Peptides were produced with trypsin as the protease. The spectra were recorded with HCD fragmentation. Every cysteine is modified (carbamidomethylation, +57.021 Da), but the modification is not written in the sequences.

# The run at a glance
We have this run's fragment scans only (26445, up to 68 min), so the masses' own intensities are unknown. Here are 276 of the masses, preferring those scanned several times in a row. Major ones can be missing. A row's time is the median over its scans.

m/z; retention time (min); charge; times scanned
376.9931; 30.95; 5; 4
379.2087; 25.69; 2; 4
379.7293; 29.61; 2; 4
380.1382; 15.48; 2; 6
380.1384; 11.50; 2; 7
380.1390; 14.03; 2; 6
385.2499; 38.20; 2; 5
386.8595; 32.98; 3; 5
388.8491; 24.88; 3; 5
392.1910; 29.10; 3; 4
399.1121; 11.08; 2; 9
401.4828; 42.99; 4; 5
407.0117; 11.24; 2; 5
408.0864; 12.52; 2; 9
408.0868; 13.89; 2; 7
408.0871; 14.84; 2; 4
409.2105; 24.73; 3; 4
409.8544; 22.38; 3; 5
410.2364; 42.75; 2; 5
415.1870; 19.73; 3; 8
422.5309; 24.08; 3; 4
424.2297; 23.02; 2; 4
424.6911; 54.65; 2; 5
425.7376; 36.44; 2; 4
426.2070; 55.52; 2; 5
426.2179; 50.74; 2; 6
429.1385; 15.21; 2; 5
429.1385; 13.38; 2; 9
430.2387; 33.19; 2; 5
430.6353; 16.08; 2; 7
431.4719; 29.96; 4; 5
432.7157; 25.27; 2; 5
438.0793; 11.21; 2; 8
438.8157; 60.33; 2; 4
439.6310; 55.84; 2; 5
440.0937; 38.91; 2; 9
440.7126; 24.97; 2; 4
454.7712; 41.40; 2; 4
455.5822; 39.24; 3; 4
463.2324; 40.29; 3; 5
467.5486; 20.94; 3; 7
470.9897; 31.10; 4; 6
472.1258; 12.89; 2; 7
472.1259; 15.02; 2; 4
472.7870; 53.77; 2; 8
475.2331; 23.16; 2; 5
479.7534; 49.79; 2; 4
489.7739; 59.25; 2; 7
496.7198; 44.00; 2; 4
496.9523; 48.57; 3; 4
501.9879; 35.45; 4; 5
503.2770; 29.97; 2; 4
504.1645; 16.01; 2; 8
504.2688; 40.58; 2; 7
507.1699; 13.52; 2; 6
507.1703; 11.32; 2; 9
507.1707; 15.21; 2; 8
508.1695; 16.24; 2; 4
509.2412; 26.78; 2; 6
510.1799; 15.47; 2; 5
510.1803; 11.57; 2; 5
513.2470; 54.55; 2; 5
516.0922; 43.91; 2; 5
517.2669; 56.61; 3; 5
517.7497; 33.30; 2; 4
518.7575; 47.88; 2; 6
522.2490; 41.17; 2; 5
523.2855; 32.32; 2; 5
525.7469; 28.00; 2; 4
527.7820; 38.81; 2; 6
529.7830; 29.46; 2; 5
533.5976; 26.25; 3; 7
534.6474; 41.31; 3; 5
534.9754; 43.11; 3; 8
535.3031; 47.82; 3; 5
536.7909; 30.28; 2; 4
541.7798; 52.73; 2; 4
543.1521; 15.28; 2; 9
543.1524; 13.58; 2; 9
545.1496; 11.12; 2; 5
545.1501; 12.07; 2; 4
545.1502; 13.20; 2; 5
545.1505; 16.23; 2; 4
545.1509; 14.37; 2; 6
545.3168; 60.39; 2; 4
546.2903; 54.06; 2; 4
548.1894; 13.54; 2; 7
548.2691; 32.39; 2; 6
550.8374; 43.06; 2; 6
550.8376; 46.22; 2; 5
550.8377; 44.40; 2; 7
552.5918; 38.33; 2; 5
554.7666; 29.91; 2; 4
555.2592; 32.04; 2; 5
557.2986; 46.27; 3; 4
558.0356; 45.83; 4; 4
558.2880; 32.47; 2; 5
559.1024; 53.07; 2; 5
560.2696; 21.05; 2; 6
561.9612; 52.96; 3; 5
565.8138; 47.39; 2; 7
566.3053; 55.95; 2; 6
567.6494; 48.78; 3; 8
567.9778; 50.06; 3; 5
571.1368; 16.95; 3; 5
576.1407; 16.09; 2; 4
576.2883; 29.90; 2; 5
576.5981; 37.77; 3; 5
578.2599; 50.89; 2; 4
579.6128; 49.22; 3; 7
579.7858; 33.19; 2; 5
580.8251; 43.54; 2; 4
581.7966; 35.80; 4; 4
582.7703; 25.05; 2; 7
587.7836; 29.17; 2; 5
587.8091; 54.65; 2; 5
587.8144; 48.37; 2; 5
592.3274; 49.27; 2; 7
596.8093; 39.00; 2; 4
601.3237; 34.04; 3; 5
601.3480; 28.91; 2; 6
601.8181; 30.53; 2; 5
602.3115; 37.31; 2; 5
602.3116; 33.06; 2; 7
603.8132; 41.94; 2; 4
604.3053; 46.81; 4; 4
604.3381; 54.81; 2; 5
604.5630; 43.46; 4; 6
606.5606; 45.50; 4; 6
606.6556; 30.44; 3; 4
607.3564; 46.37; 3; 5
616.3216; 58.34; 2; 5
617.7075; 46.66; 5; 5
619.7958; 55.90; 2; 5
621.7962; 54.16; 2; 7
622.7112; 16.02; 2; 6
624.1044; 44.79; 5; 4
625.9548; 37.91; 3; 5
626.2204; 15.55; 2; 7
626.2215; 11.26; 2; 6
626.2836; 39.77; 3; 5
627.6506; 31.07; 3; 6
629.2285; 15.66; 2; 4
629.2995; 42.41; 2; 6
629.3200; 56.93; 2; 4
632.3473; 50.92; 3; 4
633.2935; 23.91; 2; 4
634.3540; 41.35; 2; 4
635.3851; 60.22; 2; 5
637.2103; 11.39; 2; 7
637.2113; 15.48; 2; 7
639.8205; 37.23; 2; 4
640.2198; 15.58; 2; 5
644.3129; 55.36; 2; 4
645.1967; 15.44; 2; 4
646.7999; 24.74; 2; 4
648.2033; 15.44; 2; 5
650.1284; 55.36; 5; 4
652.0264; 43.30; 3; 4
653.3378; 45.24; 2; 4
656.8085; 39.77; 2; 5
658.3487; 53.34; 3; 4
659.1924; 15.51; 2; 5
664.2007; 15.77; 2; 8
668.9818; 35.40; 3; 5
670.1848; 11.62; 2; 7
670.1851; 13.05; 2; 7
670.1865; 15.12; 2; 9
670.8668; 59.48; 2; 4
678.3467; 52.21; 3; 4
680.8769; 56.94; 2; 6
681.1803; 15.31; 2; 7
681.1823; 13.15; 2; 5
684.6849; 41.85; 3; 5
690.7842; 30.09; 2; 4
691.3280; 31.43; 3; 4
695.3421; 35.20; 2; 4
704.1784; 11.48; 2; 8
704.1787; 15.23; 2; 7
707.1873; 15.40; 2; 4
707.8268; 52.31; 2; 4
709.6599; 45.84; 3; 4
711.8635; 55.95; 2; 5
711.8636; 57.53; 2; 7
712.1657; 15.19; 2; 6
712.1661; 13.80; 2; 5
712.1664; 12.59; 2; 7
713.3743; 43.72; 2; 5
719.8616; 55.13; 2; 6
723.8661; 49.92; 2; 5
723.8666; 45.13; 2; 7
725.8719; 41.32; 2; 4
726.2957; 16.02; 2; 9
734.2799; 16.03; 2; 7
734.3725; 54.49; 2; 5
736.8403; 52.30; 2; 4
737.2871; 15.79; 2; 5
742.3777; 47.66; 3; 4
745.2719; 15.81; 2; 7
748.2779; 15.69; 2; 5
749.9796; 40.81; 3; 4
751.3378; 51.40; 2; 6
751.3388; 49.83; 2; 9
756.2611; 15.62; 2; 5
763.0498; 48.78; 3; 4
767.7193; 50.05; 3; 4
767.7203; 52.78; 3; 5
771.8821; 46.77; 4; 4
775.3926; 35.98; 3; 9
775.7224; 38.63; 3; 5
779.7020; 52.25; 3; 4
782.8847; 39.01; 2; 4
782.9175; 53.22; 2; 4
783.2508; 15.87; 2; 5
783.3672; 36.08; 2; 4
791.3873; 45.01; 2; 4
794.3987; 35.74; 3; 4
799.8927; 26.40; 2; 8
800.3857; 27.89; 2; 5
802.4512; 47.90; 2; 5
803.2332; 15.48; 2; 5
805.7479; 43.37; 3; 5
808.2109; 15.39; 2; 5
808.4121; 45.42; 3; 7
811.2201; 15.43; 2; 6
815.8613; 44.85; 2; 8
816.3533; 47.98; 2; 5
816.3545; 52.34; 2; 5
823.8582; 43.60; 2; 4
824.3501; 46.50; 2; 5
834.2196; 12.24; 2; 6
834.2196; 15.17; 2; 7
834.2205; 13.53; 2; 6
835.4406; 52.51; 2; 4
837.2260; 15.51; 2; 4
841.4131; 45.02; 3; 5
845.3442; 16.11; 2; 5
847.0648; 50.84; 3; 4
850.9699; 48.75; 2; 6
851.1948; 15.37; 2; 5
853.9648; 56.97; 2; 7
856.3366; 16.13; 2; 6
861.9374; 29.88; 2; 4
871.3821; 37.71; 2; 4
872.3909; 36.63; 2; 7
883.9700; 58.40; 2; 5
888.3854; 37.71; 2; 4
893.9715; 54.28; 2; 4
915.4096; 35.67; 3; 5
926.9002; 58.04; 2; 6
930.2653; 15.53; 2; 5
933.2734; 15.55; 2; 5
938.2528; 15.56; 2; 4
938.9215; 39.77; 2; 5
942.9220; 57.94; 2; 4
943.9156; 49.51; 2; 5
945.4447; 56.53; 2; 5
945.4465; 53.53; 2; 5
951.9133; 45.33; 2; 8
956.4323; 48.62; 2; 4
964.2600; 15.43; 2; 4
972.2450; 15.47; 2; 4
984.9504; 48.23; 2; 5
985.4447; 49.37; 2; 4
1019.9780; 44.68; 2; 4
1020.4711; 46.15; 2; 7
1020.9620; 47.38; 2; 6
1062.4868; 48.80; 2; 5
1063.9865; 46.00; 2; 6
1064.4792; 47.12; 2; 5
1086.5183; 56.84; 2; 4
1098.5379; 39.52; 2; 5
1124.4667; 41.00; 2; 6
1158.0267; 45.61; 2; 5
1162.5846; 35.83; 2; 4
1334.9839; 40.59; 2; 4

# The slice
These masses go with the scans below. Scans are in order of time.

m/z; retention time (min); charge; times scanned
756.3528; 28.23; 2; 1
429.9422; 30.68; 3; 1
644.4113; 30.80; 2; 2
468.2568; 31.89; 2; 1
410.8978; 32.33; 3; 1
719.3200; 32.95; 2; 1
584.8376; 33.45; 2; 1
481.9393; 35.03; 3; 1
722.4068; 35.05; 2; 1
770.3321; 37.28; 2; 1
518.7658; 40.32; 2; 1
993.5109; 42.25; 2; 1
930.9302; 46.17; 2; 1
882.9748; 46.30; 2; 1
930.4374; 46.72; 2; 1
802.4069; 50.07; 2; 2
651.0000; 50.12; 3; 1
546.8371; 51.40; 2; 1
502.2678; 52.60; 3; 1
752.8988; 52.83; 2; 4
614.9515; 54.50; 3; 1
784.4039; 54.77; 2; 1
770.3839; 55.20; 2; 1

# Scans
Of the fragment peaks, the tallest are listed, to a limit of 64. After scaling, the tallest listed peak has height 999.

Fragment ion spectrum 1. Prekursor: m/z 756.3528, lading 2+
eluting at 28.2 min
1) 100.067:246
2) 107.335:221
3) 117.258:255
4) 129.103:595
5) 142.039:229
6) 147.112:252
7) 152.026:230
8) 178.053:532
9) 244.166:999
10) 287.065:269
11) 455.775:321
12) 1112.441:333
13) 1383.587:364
What each peak is: 147.112: y1 +K, 244.166: y2 +P, 1112.441: y8, 1383.587: y11 +GLT, 129.103: y1-H2O
Proposed sequence: KGLTQCYECQPK [good]

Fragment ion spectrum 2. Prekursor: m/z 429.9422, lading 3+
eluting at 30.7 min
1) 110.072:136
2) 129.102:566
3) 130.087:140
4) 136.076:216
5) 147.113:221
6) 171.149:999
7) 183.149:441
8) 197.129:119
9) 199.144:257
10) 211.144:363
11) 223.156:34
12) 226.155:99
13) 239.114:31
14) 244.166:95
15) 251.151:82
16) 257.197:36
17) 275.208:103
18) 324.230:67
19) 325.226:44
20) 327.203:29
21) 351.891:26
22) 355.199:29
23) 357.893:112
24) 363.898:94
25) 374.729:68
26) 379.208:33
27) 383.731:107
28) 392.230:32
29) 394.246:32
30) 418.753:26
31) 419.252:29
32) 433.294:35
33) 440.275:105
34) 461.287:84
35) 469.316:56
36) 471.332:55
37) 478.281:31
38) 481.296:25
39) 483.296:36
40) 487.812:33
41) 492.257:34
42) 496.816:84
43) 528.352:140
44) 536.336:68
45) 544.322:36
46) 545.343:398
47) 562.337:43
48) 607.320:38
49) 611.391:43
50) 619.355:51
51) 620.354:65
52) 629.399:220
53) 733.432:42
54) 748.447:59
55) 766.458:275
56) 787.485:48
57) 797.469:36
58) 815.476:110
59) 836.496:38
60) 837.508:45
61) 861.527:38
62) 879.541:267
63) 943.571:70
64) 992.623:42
What each peak is: 147.113: y1 +K, 275.208: y2 +K, 471.332: y4 +PV, 528.352: y5 +G, 629.399: y6 +T, 766.458: y7 +H, 383.731: y7 2+, 879.541: y8 +I, 440.275: y8 2+, 992.623: y9 +I, 496.816: y9 2+, 545.343: y10 2+ +P, 363.898: y10 3+, 199.144: b2 +VV, 129.102: y1-H2O, 130.087: y1-NH3, 257.197: y2-H2O, 611.391: y6-H2O, 748.447: y7-H2O, 374.729: y7-H2O 2+, 861.527: y8-H2O, 487.812: y9-H2O 2+, 536.336: y10-H2O 2+, 171.149: a2, 183.149: internal PI-CO, 197.129: internal VP, 211.144: internal PI, 223.156: internal IH-CO, 239.114: internal HT, 251.151: internal IH, 324.230: internal PII, 325.226: internal PVK, 355.199: internal TGPV, 461.287: internal PIIH, 562.337: internal PIIHT, 619.355: internal PIIHTG, 110.072: imm H
Proposed sequence: VVPIIHTGPVKK [firm]

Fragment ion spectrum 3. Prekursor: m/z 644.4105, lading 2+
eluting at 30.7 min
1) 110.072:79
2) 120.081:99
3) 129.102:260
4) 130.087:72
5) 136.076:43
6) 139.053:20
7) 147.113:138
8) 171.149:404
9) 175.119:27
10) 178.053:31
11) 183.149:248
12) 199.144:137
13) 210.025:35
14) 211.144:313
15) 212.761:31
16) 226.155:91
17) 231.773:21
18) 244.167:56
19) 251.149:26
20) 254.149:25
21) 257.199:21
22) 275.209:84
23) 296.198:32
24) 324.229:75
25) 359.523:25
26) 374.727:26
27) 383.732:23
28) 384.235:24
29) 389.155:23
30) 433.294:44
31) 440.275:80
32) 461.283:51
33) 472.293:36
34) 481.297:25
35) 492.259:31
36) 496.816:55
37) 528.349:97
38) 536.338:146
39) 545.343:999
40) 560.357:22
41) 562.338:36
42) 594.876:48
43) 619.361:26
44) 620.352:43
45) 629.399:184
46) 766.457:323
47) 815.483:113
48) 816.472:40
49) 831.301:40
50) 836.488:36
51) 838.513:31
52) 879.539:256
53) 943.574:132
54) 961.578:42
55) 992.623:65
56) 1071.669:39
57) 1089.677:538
The same neutral mass as scan 2, in a different charge state and at about the same time. Recurring here: scan 2's y6, y7, y7 2+, y8, y8 2+, y9, y9 2+ and y10 2+.
What each peak is: 147.113: y1 +K, 275.209: y2 +K, 528.349: y5 +GPV, 629.399: y6 +T, 766.457: y7 +H, 383.732: y7 2+, 879.539: y8 +I, 440.275: y8 2+, 992.623: y9 +I, 496.816: y9 2+, 1089.677: y10 +P, 545.343: y10 2+, 594.876: y11 2+ +V, 199.144: b2 +VV, 296.198: b3 +P, 129.102: y1-H2O, 130.087: y1-NH3, 257.199: y2-H2O, 374.727: y7-H2O 2+, 1071.669: y10-H2O, 536.338: y10-H2O 2+, 171.149: a2, 183.149: internal PI-CO, 211.144: internal PI, 251.149: internal IH, 254.149: internal GPV, 324.229: internal PII, 461.283: internal PIIH, 562.338: internal PIIHT, 619.361: internal PIIHTG, 110.072: imm H
Proposed sequence: VVPIIHTGPVKK [firm]

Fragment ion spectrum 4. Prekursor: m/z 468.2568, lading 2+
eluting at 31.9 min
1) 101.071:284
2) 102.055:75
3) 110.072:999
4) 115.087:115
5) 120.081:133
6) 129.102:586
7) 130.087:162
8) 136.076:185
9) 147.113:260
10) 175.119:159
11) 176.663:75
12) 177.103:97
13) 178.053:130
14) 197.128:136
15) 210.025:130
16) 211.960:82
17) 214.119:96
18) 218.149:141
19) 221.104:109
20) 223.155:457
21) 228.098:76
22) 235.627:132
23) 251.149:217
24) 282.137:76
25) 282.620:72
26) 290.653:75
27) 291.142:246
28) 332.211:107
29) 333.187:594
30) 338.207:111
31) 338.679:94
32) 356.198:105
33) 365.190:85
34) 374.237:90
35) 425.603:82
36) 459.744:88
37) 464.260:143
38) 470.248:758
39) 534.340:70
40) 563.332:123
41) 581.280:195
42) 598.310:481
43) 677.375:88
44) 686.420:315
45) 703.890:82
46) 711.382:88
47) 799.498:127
What each peak is: 175.119: y1 +R, 333.187: y3 +GT, 470.248: y4 +H, 235.627: y4 2+, 598.310: y5 +Q, 711.382: y6 +I, 356.198: y6 2+, 338.207: b3 +(-17.03)-QLI, 581.280: y5-NH3, 290.653: y5-H2O 2+, 291.142: y5-NH3 2+, 197.128: a2, 459.744: prec-NH3 2+, 101.071: imm Q, 110.072: imm H
Proposed sequence: (-17.03)-QLIQHGTR [firm]
Probable co-eluting peptide: HIVNVNLK [z=2] - 147.113: y1, 251.149: b2, 374.237: y3, 464.260: b4, 563.332: b5, 677.375: b6, 686.420: y6, 799.498: y7

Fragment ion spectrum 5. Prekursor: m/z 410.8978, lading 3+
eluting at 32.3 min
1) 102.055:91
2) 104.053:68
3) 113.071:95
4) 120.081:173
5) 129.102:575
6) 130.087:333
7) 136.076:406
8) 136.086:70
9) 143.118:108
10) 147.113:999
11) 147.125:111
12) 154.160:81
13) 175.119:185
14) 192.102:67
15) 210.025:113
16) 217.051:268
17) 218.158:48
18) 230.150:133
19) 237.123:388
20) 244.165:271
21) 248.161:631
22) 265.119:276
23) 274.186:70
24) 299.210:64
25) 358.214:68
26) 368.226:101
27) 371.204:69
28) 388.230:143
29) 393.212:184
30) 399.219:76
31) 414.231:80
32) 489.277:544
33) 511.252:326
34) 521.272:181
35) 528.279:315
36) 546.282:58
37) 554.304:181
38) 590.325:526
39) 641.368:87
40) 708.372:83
What each peak is: 175.119: y1 +R, 274.186: y2 +V, 388.230: y3 +N, 489.277: y4 +T, 590.325: y5 +T, 299.210: b3 +KGI, 414.231: b4 +D, 528.279: b5 +N, 641.368: b6 +L, 371.204: y3-NH3, 511.252: b5-NH3
Proposed sequence: KGIDNLTTNVR [firm]

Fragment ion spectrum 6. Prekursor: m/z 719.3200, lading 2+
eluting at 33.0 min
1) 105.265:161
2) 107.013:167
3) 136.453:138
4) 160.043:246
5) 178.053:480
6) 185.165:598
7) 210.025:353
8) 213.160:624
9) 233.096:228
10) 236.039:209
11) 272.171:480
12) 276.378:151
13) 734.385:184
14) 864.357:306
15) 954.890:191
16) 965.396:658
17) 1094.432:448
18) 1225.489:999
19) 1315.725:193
What each peak is: 272.171: y2 +PR, 864.357: y7, 965.396: y8 +T, 1094.432: y9 +E, 1225.489: y10 +M, 213.160: b2 +IV, 185.165: a2
Proposed sequence: IVMETCSESEPR [good]

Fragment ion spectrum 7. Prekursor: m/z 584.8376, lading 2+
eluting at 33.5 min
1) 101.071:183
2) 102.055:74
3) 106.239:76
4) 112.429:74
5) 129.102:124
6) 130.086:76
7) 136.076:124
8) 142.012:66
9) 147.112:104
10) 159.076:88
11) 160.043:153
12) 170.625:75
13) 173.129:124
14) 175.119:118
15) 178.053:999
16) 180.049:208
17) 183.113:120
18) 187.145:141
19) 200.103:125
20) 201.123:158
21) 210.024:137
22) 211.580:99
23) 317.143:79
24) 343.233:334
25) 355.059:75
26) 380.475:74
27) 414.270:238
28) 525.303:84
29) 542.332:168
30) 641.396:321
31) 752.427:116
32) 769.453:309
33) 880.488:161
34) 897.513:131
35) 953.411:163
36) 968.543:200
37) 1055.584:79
What each peak is: 147.112: y1 +K, 343.233: y3 +PV, 414.270: y4 +A, 542.332: y5 +Q, 641.396: y6 +V, 769.453: y7 +Q, 897.513: y8 +Q, 968.543: y9 +A, 1055.584: y10 +S, 201.123: b2 +LS, 129.102: y1-H2O, 130.086: y1-NH3, 525.303: y5-NH3, 752.427: y7-NH3, 880.488: y8-NH3, 183.113: b2-H2O, 173.129: a2, 159.076: internal SA, 200.103: internal AQ, 101.071: imm Q
Proposed sequence: LSAQQVQAPVK [firm]

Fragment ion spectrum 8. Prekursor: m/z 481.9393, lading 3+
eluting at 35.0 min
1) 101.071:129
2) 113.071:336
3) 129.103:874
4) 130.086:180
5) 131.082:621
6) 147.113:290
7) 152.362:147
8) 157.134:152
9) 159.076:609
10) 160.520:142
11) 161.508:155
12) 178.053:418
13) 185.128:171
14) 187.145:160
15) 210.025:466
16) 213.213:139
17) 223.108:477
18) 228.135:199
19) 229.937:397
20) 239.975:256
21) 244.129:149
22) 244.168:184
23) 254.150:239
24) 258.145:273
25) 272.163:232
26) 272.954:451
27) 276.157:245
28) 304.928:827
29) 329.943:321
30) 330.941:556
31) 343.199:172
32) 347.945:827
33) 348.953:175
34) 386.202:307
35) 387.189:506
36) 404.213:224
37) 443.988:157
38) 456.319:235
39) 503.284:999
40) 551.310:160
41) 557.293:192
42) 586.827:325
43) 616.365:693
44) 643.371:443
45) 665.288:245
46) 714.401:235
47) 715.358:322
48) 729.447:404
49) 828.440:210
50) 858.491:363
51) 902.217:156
What each peak is: 147.113: y1 +K, 276.157: y2 +E, 404.213: y3 +Q, 503.284: y4 +V, 616.365: y5 +I, 729.447: y6 +I, 858.491: y7 +E, 551.310: y9 2+ +DK, 586.827: y10 2+ +A, 643.371: y11 2+ +L, 159.076: b2 +GT, 272.163: b3 +L, 343.199: b4 +A, 715.358: b7 +DKE, 828.440: b8 +I, 129.103: y1-H2O, 130.086: y1-NH3, 258.145: y2-H2O, 386.202: y3-H2O, 387.189: y3-NH3, 254.150: b3-H2O, 131.082: a2, 244.168: a3, 157.134: internal LA-CO, 185.128: internal LA, 228.135: internal VQ, 244.129: internal DK, 101.071: imm Q
Proposed sequence: GTLADKEIIVQEK [firm]

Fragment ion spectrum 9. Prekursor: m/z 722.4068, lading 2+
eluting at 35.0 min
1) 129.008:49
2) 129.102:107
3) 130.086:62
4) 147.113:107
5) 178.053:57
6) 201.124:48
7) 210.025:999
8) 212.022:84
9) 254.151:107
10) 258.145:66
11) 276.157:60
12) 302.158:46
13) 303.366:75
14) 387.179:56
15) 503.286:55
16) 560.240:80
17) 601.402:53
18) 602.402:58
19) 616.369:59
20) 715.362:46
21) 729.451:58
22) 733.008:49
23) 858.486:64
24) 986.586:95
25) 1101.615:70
The same neutral mass as scan 8, at another charge and at about the same time. The peaks in common include scan 8's b7, y1, y2, y4, y5, y6 and y7.
What each peak is: 147.113: y1 +K, 276.157: y2 +E, 503.286: y4 +VQ, 616.369: y5 +I, 729.451: y6 +I, 858.486: y7 +E, 986.586: y8 +K, 1101.615: y9 +D, 715.362: b7, 129.102: y1-H2O, 130.086: y1-NH3, 258.145: y2-H2O, 254.151: b3-H2O
Proposed sequence: GTLADKEIIVQEK [firm]

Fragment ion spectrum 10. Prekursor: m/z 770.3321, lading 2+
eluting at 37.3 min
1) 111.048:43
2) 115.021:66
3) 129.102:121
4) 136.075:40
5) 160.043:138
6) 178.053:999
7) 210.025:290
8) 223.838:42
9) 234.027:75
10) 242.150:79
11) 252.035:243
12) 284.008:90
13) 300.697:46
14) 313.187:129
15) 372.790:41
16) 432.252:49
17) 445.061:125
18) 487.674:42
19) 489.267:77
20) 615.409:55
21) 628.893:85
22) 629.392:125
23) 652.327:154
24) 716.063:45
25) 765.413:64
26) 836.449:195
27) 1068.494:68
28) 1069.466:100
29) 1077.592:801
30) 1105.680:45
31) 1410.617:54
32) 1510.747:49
What each peak is: no assignments
Proposed sequence: no confident match

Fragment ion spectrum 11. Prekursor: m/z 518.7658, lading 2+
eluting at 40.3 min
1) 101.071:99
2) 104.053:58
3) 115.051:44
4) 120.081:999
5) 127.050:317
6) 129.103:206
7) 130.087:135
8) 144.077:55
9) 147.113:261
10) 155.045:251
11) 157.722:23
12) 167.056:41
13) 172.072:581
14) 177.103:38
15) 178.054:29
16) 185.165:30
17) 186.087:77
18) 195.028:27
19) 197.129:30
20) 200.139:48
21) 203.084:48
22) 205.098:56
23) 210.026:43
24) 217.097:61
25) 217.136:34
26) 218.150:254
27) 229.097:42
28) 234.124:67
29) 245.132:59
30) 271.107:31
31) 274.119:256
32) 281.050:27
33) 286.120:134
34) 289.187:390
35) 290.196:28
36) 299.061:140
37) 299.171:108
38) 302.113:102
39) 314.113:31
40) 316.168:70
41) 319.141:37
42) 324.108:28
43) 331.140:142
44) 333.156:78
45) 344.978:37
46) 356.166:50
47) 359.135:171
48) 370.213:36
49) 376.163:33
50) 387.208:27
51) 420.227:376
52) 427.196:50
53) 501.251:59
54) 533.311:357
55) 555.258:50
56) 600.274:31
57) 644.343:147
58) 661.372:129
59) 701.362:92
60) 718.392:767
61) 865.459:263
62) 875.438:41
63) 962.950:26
What each peak is: 147.113: y1 +K, 218.150: y2 +A, 289.187: y3 +A, 420.227: y4 +M, 533.311: y5 +L, 661.372: y6 +Q, 718.392: y7 +G, 865.459: y8 +F, 172.072: b2 +GN, 319.141: b3 +F, 376.163: b4 +G, 129.103: y1-H2O, 130.087: y1-NH3, 200.139: y2-H2O, 644.343: y6-NH3, 701.362: y7-NH3, 155.045: b2-NH3, 302.113: b3-NH3, 359.135: b4-NH3, 600.274: b6-NH3, 144.077: a2, 177.103: internal FG-CO, 186.087: internal GQ, 203.084: internal MA, 205.098: internal FG, 217.136: internal LM-CO, 245.132: internal LM, 299.171: internal GQL, 316.168: internal LMA, 333.156: internal FGQ, 387.208: internal LMAA, 101.071: imm Q, 104.053: imm M, 120.081: imm F
Proposed sequence: GNFGQLMAAK [firm]

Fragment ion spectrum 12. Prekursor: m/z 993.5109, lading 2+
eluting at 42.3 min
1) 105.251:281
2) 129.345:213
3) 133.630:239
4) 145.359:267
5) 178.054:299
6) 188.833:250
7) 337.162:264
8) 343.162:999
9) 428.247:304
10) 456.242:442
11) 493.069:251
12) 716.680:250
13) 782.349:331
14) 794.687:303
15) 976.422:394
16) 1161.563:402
What each peak is: 1161.563: y10, 343.162: b3 +LND, 456.242: b4 +L, 428.247: a4
Proposed sequence: LNDLIQQNEQSQSLVEK [tentative]

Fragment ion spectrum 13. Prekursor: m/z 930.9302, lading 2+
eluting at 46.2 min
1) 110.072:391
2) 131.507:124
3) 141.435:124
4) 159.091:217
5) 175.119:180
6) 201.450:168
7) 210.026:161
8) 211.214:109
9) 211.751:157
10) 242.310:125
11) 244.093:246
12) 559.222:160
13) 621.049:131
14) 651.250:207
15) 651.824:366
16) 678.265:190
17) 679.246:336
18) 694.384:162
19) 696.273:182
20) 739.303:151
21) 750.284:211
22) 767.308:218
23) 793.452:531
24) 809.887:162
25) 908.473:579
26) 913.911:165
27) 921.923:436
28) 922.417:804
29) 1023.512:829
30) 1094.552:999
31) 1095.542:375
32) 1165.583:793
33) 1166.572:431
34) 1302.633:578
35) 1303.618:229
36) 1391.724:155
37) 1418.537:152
What each peak is: 175.119: y1 +R, 694.384: y6, 793.452: y7 +V, 908.473: y8 +D, 1023.512: y9 +N(+0.98), 1094.552: y10 +A, 1165.583: y11 +A, 1302.633: y12 +H, 651.824: y12 2+, 244.093: b2 +QD, 559.222: b4 +WE, 696.273: b5 +H, 767.308: b6 +A, 678.265: b5-H2O, 679.246: b5-NH3, 750.284: b6-NH3, 921.923: prec-H2O 2+, 922.417: prec-NH3 2+, 110.072: imm H, 159.091: imm W
Proposed sequence: QDWEHAAN(+0.98)DVSFATIR [firm]

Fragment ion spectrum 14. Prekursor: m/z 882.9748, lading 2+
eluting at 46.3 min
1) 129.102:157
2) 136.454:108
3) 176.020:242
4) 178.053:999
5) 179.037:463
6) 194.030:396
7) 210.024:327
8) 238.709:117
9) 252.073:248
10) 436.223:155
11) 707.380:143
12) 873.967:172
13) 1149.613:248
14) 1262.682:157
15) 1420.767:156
What each peak is: 436.223: y4, 707.380: y7 +TGI, 1149.613: y11, 1262.682: y12 +L, 1420.767: y14 +GT, 129.102: y1-H2O, 873.967: prec-H2O 2+
Proposed sequence: KSEGTLTIIDTGIGMTK [good]

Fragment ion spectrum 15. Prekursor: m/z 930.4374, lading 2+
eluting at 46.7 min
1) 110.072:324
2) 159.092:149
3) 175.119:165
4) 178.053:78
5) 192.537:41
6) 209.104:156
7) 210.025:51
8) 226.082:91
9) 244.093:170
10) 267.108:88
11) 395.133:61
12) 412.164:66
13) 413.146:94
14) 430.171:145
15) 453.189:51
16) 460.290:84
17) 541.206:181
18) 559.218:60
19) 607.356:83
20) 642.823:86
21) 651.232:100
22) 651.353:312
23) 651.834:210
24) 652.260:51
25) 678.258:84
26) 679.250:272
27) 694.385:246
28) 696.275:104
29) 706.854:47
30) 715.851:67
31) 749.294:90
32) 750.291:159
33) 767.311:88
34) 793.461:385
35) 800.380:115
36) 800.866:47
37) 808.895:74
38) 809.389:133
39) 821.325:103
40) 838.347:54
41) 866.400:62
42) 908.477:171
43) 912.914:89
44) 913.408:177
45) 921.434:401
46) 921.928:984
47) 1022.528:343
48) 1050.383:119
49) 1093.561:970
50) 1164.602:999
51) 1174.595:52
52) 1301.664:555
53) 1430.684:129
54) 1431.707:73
Relative to scan 13, the neutral mass is about 0.99 Da lighter. Recurring here: scan 13's b2, b4, b5, b6, y1, y6, y7 and y8. Shifted by that mass: that scan's y9 to 1022.528, y10 to 1093.561, y11 to 1164.602, y12 to 1301.664.
What each peak is: 175.119: y1 +R, 460.290: y4 +ATI, 607.356: y5 +F, 694.385: y6 +S, 793.461: y7 +V, 908.477: y8 +D, 1022.528: y9 +N, 1093.561: y10 +A, 1164.602: y11 +A, 1301.664: y12 +H, 1430.684: y13 +E, 715.851: y13 2+, 808.895: y14 2+ +W, 866.400: y15 2+ +D, 244.093: b2 +QD, 430.171: b3 +W, 559.218: b4 +E, 696.275: b5 +H, 767.311: b6 +A, 838.347: b7 +A, 642.823: y12-NH3 2+, 706.854: y13-H2O 2+, 800.380: y14-NH3 2+, 226.082: b2-H2O, 412.164: b3-H2O, 413.146: b3-NH3, 541.206: b4-H2O, 678.258: b5-H2O, 679.250: b5-NH3, 749.294: b6-H2O, 750.291: b6-NH3, 821.325: b7-NH3, 1050.383: b9-NH3, 921.434: prec-H2O 2+, 921.928: prec-NH3 2+, 209.104: internal HA, 267.108: internal EH, 453.189: internal WEH, 110.072: imm H, 159.092: imm W
Proposed sequence: QDWEHAANDVSFATIR [firm]

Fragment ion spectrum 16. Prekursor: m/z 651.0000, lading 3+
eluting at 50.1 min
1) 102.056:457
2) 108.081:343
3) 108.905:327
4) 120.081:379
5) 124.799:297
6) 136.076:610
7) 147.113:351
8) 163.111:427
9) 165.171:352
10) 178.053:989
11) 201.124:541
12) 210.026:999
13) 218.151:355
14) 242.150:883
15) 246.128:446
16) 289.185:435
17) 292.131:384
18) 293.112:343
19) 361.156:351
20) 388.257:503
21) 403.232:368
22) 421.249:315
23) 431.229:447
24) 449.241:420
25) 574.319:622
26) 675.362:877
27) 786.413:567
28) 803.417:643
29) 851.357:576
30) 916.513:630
What each peak is: 147.113: y1 +K, 218.151: y2 +A, 289.185: y3 +A, 388.257: y4 +V, 574.319: y6 +GE, 675.362: y7 +T, 803.417: y8 +Q, 916.513: y9 +I, 361.156: b3 +CLS, 851.357: b7, 201.124: y2-NH3, 786.413: y8-NH3, 246.128: a2, 242.150: internal IQ, 293.112: internal YE, 102.056: imm E, 136.076: imm Y
Proposed sequence: CLSPTYELAIQTGEVAAK [firm]

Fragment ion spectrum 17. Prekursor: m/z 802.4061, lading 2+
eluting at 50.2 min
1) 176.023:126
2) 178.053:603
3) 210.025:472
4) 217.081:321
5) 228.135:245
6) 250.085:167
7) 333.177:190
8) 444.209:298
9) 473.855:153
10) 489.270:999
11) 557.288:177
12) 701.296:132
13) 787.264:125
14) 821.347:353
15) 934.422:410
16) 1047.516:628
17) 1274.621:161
What each peak is: 489.270: y5, 821.347: y8 +CGD, 934.422: y9 +L, 1047.516: y10 +L, 1274.621: y12 +NI, 217.081: b2 +SE, 444.209: b4 +IN, 557.288: b5 +I, 228.135: internal IN
Proposed sequence: SEINILLCGDPGTSK [firm]

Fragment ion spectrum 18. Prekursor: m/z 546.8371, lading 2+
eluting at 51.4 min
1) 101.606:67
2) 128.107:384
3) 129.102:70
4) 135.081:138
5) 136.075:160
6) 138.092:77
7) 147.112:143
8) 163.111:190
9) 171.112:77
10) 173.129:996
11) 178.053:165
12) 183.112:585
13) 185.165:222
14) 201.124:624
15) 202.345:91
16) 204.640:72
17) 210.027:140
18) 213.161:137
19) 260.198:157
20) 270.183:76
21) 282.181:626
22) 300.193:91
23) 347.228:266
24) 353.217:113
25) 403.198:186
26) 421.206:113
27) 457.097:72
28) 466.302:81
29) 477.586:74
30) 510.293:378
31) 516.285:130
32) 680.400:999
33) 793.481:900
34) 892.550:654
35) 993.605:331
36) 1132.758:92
What each peak is: 147.112: y1 +K, 260.198: y2 +I, 347.228: y3 +S, 510.293: y4 +Y, 680.400: y6 +GI, 793.481: y7 +L, 892.550: y8 +V, 993.605: y9 +T, 201.124: b2 +VT, 300.193: b3 +V, 129.102: y1-H2O, 183.112: b2-H2O, 282.181: b3-H2O, 173.129: a2, 171.112: internal LG, 185.165: internal VL-CO, 213.161: internal VL, 270.183: internal VLG, 421.206: internal GIYS, 136.075: imm Y
Proposed sequence: VTVLGIYSIK [firm]

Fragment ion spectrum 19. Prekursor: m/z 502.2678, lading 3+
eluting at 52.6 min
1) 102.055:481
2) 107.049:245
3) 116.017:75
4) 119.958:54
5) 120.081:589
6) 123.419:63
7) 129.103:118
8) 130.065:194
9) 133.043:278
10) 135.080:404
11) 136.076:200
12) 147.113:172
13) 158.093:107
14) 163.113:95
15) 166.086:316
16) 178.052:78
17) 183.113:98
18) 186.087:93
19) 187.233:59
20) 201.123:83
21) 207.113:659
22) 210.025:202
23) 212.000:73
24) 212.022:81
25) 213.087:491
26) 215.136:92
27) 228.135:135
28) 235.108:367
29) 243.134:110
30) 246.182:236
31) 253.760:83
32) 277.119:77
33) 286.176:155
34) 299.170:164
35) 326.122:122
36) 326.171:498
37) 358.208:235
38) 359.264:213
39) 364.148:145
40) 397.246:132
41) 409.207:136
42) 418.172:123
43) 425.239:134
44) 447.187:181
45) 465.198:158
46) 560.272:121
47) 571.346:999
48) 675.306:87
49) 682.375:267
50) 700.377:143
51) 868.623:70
What each peak is: 147.113: y1 +K, 246.182: y2 +V, 359.264: y3 +I, 571.346: y5 +PD, 286.176: y5 2+, 235.108: b2 +SF, 364.148: b3 +E, 465.198: b4 +T, 129.103: y1-H2O, 682.375: y6-H2O, 447.187: b4-H2O, 560.272: b5-H2O, 207.113: a2, 213.087: internal PD, 228.135: internal LN, 243.134: internal IE, 277.119: internal FE, 326.171: internal PDI, 425.239: internal PDIV, 102.055: imm E, 120.081: imm F
Proposed sequence: SFETLNIEPDIVK [firm]

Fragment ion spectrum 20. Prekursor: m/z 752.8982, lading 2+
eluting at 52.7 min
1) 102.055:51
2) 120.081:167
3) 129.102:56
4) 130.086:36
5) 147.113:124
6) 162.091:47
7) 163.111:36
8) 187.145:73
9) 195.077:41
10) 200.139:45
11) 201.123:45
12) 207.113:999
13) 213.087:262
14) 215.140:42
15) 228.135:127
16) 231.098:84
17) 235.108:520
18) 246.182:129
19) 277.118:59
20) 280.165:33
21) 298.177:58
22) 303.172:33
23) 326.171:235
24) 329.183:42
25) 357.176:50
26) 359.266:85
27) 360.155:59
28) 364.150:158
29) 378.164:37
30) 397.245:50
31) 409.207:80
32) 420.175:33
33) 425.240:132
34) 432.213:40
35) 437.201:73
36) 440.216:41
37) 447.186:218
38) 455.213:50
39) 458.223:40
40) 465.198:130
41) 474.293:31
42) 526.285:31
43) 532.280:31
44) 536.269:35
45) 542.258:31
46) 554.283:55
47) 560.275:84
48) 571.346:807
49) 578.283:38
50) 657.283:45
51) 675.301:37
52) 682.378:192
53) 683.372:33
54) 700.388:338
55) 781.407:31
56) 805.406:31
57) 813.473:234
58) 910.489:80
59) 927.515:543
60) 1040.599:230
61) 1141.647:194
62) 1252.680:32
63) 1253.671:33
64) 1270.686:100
Same neutral mass as scan 19, in a different charge state and at about the same time. The peaks in common include that scan's b2, b3, b4, y1, y2, y3 and y5.
What each peak is: 147.113: y1 +K, 246.182: y2 +V, 359.266: y3 +I, 474.293: y4 +D, 571.346: y5 +P, 700.388: y6 +E, 813.473: y7 +I, 927.515: y8 +N, 1040.599: y9 +L, 1141.647: y10 +T, 1270.686: y11 +E, 235.108: b2 +SF, 364.150: b3 +E, 465.198: b4 +T, 578.283: b5 +L, 805.406: b7 +NI, 129.102: y1-H2O, 130.086: y1-NH3, 682.378: y6-H2O, 910.489: y8-NH3, 1252.680: y11-H2O, 1253.671: y11-NH3, 447.186: b4-H2O, 560.275: b5-H2O, 675.301: b6-NH3, 207.113: a2, 437.201: a4, 187.145: internal TL-CO, 200.139: internal LN-CO, 213.087: internal PD, 215.140: internal TL, 228.135: internal LN, 231.098: internal ET, 277.118: internal FE, 326.171: internal PDI, 329.183: internal TLN, 357.176: internal NIE, 360.155: internal FET-H2O, 378.164: internal FET, 425.240: internal PDIV, 455.213: internal IEPD, 458.223: internal ETLN, 102.055: imm E, 120.081: imm F
Proposed sequence: SFETLNIEPDIVK [firm]

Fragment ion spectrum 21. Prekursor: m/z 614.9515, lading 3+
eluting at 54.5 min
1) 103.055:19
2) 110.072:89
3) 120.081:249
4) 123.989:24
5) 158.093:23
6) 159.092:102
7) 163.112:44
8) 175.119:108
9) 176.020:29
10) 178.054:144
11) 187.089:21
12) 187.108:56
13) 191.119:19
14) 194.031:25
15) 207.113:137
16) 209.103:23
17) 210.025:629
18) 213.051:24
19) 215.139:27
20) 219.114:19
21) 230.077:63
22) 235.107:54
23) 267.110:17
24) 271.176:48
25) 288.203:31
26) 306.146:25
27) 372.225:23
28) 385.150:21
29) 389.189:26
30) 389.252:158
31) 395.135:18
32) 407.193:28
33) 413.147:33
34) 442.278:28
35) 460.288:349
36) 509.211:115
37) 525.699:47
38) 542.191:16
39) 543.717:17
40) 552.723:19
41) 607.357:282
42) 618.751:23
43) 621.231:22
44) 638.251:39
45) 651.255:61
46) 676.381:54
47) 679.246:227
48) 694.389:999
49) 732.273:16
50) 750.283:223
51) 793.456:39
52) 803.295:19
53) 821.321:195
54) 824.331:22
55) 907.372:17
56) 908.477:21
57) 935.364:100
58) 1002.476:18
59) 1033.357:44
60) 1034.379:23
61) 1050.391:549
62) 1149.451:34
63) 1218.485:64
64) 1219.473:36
Against scan 15, this peptide measures about 17.03 Da lighter. Recurring here: scan 15's y1, y4, y5, y6, y7 and y8. Shifted by that mass: that scan's b3 to 413.147, b4 to 542.191, b5 to 679.246, b6 to 750.283, b7 to 821.321.
What each peak is: 175.119: y1 +R, 288.203: y2 +I, 389.252: y3 +T, 460.288: y4 +A, 607.357: y5 +F, 694.389: y6 +S, 793.456: y7 +V, 908.477: y8 +D, 413.147: b3 +(-17.03)-QDW, 542.191: b4 +E, 679.246: b5 +H, 750.283: b6 +A, 821.321: b7 +A, 935.364: b8 +N, 1050.391: b9 +D, 525.699: b9 2+, 1149.451: b10 +V, 618.751: b11 2+ +S, 158.093: y1-NH3, 271.176: y2-NH3, 372.225: y3-NH3, 442.278: y4-H2O, 676.381: y6-H2O, 395.135: b3-H2O, 732.273: b6-H2O, 1033.357: b9-NH3, 1218.485: b11-H2O, 1219.473: b11-NH3, 385.150: a3, 651.255: a5, 907.372: a8, 187.108: internal VS, 191.119: internal FA-CO, 207.113: internal SF-CO, 209.103: internal HA, 215.139: internal TI, 219.114: internal FA, 230.077: internal ND, 235.107: internal SF, 267.110: internal EH, 306.146: internal SFA, 407.193: internal SFAT, 110.072: imm H, 120.081: imm F, 159.092: imm W
Proposed sequence: (-17.03)-QDWEHAANDVSFATIR [firm]

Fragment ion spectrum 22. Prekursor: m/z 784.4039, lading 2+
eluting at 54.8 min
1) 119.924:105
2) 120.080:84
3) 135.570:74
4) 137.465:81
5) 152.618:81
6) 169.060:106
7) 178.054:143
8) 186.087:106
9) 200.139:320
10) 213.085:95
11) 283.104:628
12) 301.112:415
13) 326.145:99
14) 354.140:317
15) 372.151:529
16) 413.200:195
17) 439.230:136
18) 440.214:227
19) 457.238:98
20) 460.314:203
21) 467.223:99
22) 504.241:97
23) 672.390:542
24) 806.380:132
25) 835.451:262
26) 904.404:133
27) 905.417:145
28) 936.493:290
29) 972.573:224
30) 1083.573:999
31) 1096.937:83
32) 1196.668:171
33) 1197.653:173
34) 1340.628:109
What each peak is: 460.314: y4, 672.390: y6 +PD, 835.451: y7 +Y, 936.493: y8 +T, 1083.573: y9 +F, 1196.668: y10 +I, 301.112: b3 +EGN, 372.151: b4 +A, 169.060: b2-H2O, 283.104: b3-H2O, 354.140: b4-H2O, 467.223: b5-H2O, 186.087: internal NA, 213.085: internal PD, 413.200: internal PDSL, 120.080: imm F
Proposed sequence: EGNAIFTYPDSLIK [firm]

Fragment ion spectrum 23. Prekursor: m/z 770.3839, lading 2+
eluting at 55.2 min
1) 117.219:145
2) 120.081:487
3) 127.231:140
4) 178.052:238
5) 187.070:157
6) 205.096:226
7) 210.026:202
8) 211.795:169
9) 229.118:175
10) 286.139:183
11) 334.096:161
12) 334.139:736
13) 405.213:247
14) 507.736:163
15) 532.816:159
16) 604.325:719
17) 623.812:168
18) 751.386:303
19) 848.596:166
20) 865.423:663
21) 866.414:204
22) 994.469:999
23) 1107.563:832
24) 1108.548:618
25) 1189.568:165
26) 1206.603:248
What each peak is: 604.325: y5, 751.386: y6 +F, 865.423: y7 +N, 994.469: y8 +E, 1107.563: y9 +L, 1206.603: y10 +V, 205.096: b2 +FG, 334.139: b3 +E, 187.070: internal GE, 229.118: internal EV, 286.139: internal GEV, 120.081: imm F
Proposed sequence: FGEVLENFGPQFR [firm]

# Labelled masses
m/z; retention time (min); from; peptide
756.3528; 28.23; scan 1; KGLTQCYECQPK
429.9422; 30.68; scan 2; VVPIIHTGPVKK
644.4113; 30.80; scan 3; VVPIIHTGPVKK
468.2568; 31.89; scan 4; (-17.03)-QLIQHGTR
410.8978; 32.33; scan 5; KGIDNLTTNVR
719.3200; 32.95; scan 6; IVMETCSESEPR
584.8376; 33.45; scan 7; LSAQQVQAPVK
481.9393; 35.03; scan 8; GTLADKEIIVQEK
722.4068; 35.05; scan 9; GTLADKEIIVQEK
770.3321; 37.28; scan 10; unknown
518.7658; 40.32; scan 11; GNFGQLMAAK
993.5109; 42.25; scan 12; LNDLIQQNEQSQSLVEK (uncertain)
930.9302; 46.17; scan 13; QDWEHAAN(+0.98)DVSFATIR
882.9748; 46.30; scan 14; KSEGTLTIIDTGIGMTK
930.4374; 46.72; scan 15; QDWEHAANDVSFATIR
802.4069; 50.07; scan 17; SEINILLCGDPGTSK
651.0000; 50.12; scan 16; CLSPTYELAIQTGEVAAK
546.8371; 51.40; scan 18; VTVLGIYSIK
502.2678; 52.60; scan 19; SFETLNIEPDIVK
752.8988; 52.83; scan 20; SFETLNIEPDIVK
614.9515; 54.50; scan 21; (-17.03)-QDWEHAANDVSFATIR
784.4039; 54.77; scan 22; EGNAIFTYPDSLIK
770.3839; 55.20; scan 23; FGEVLENFGPQFR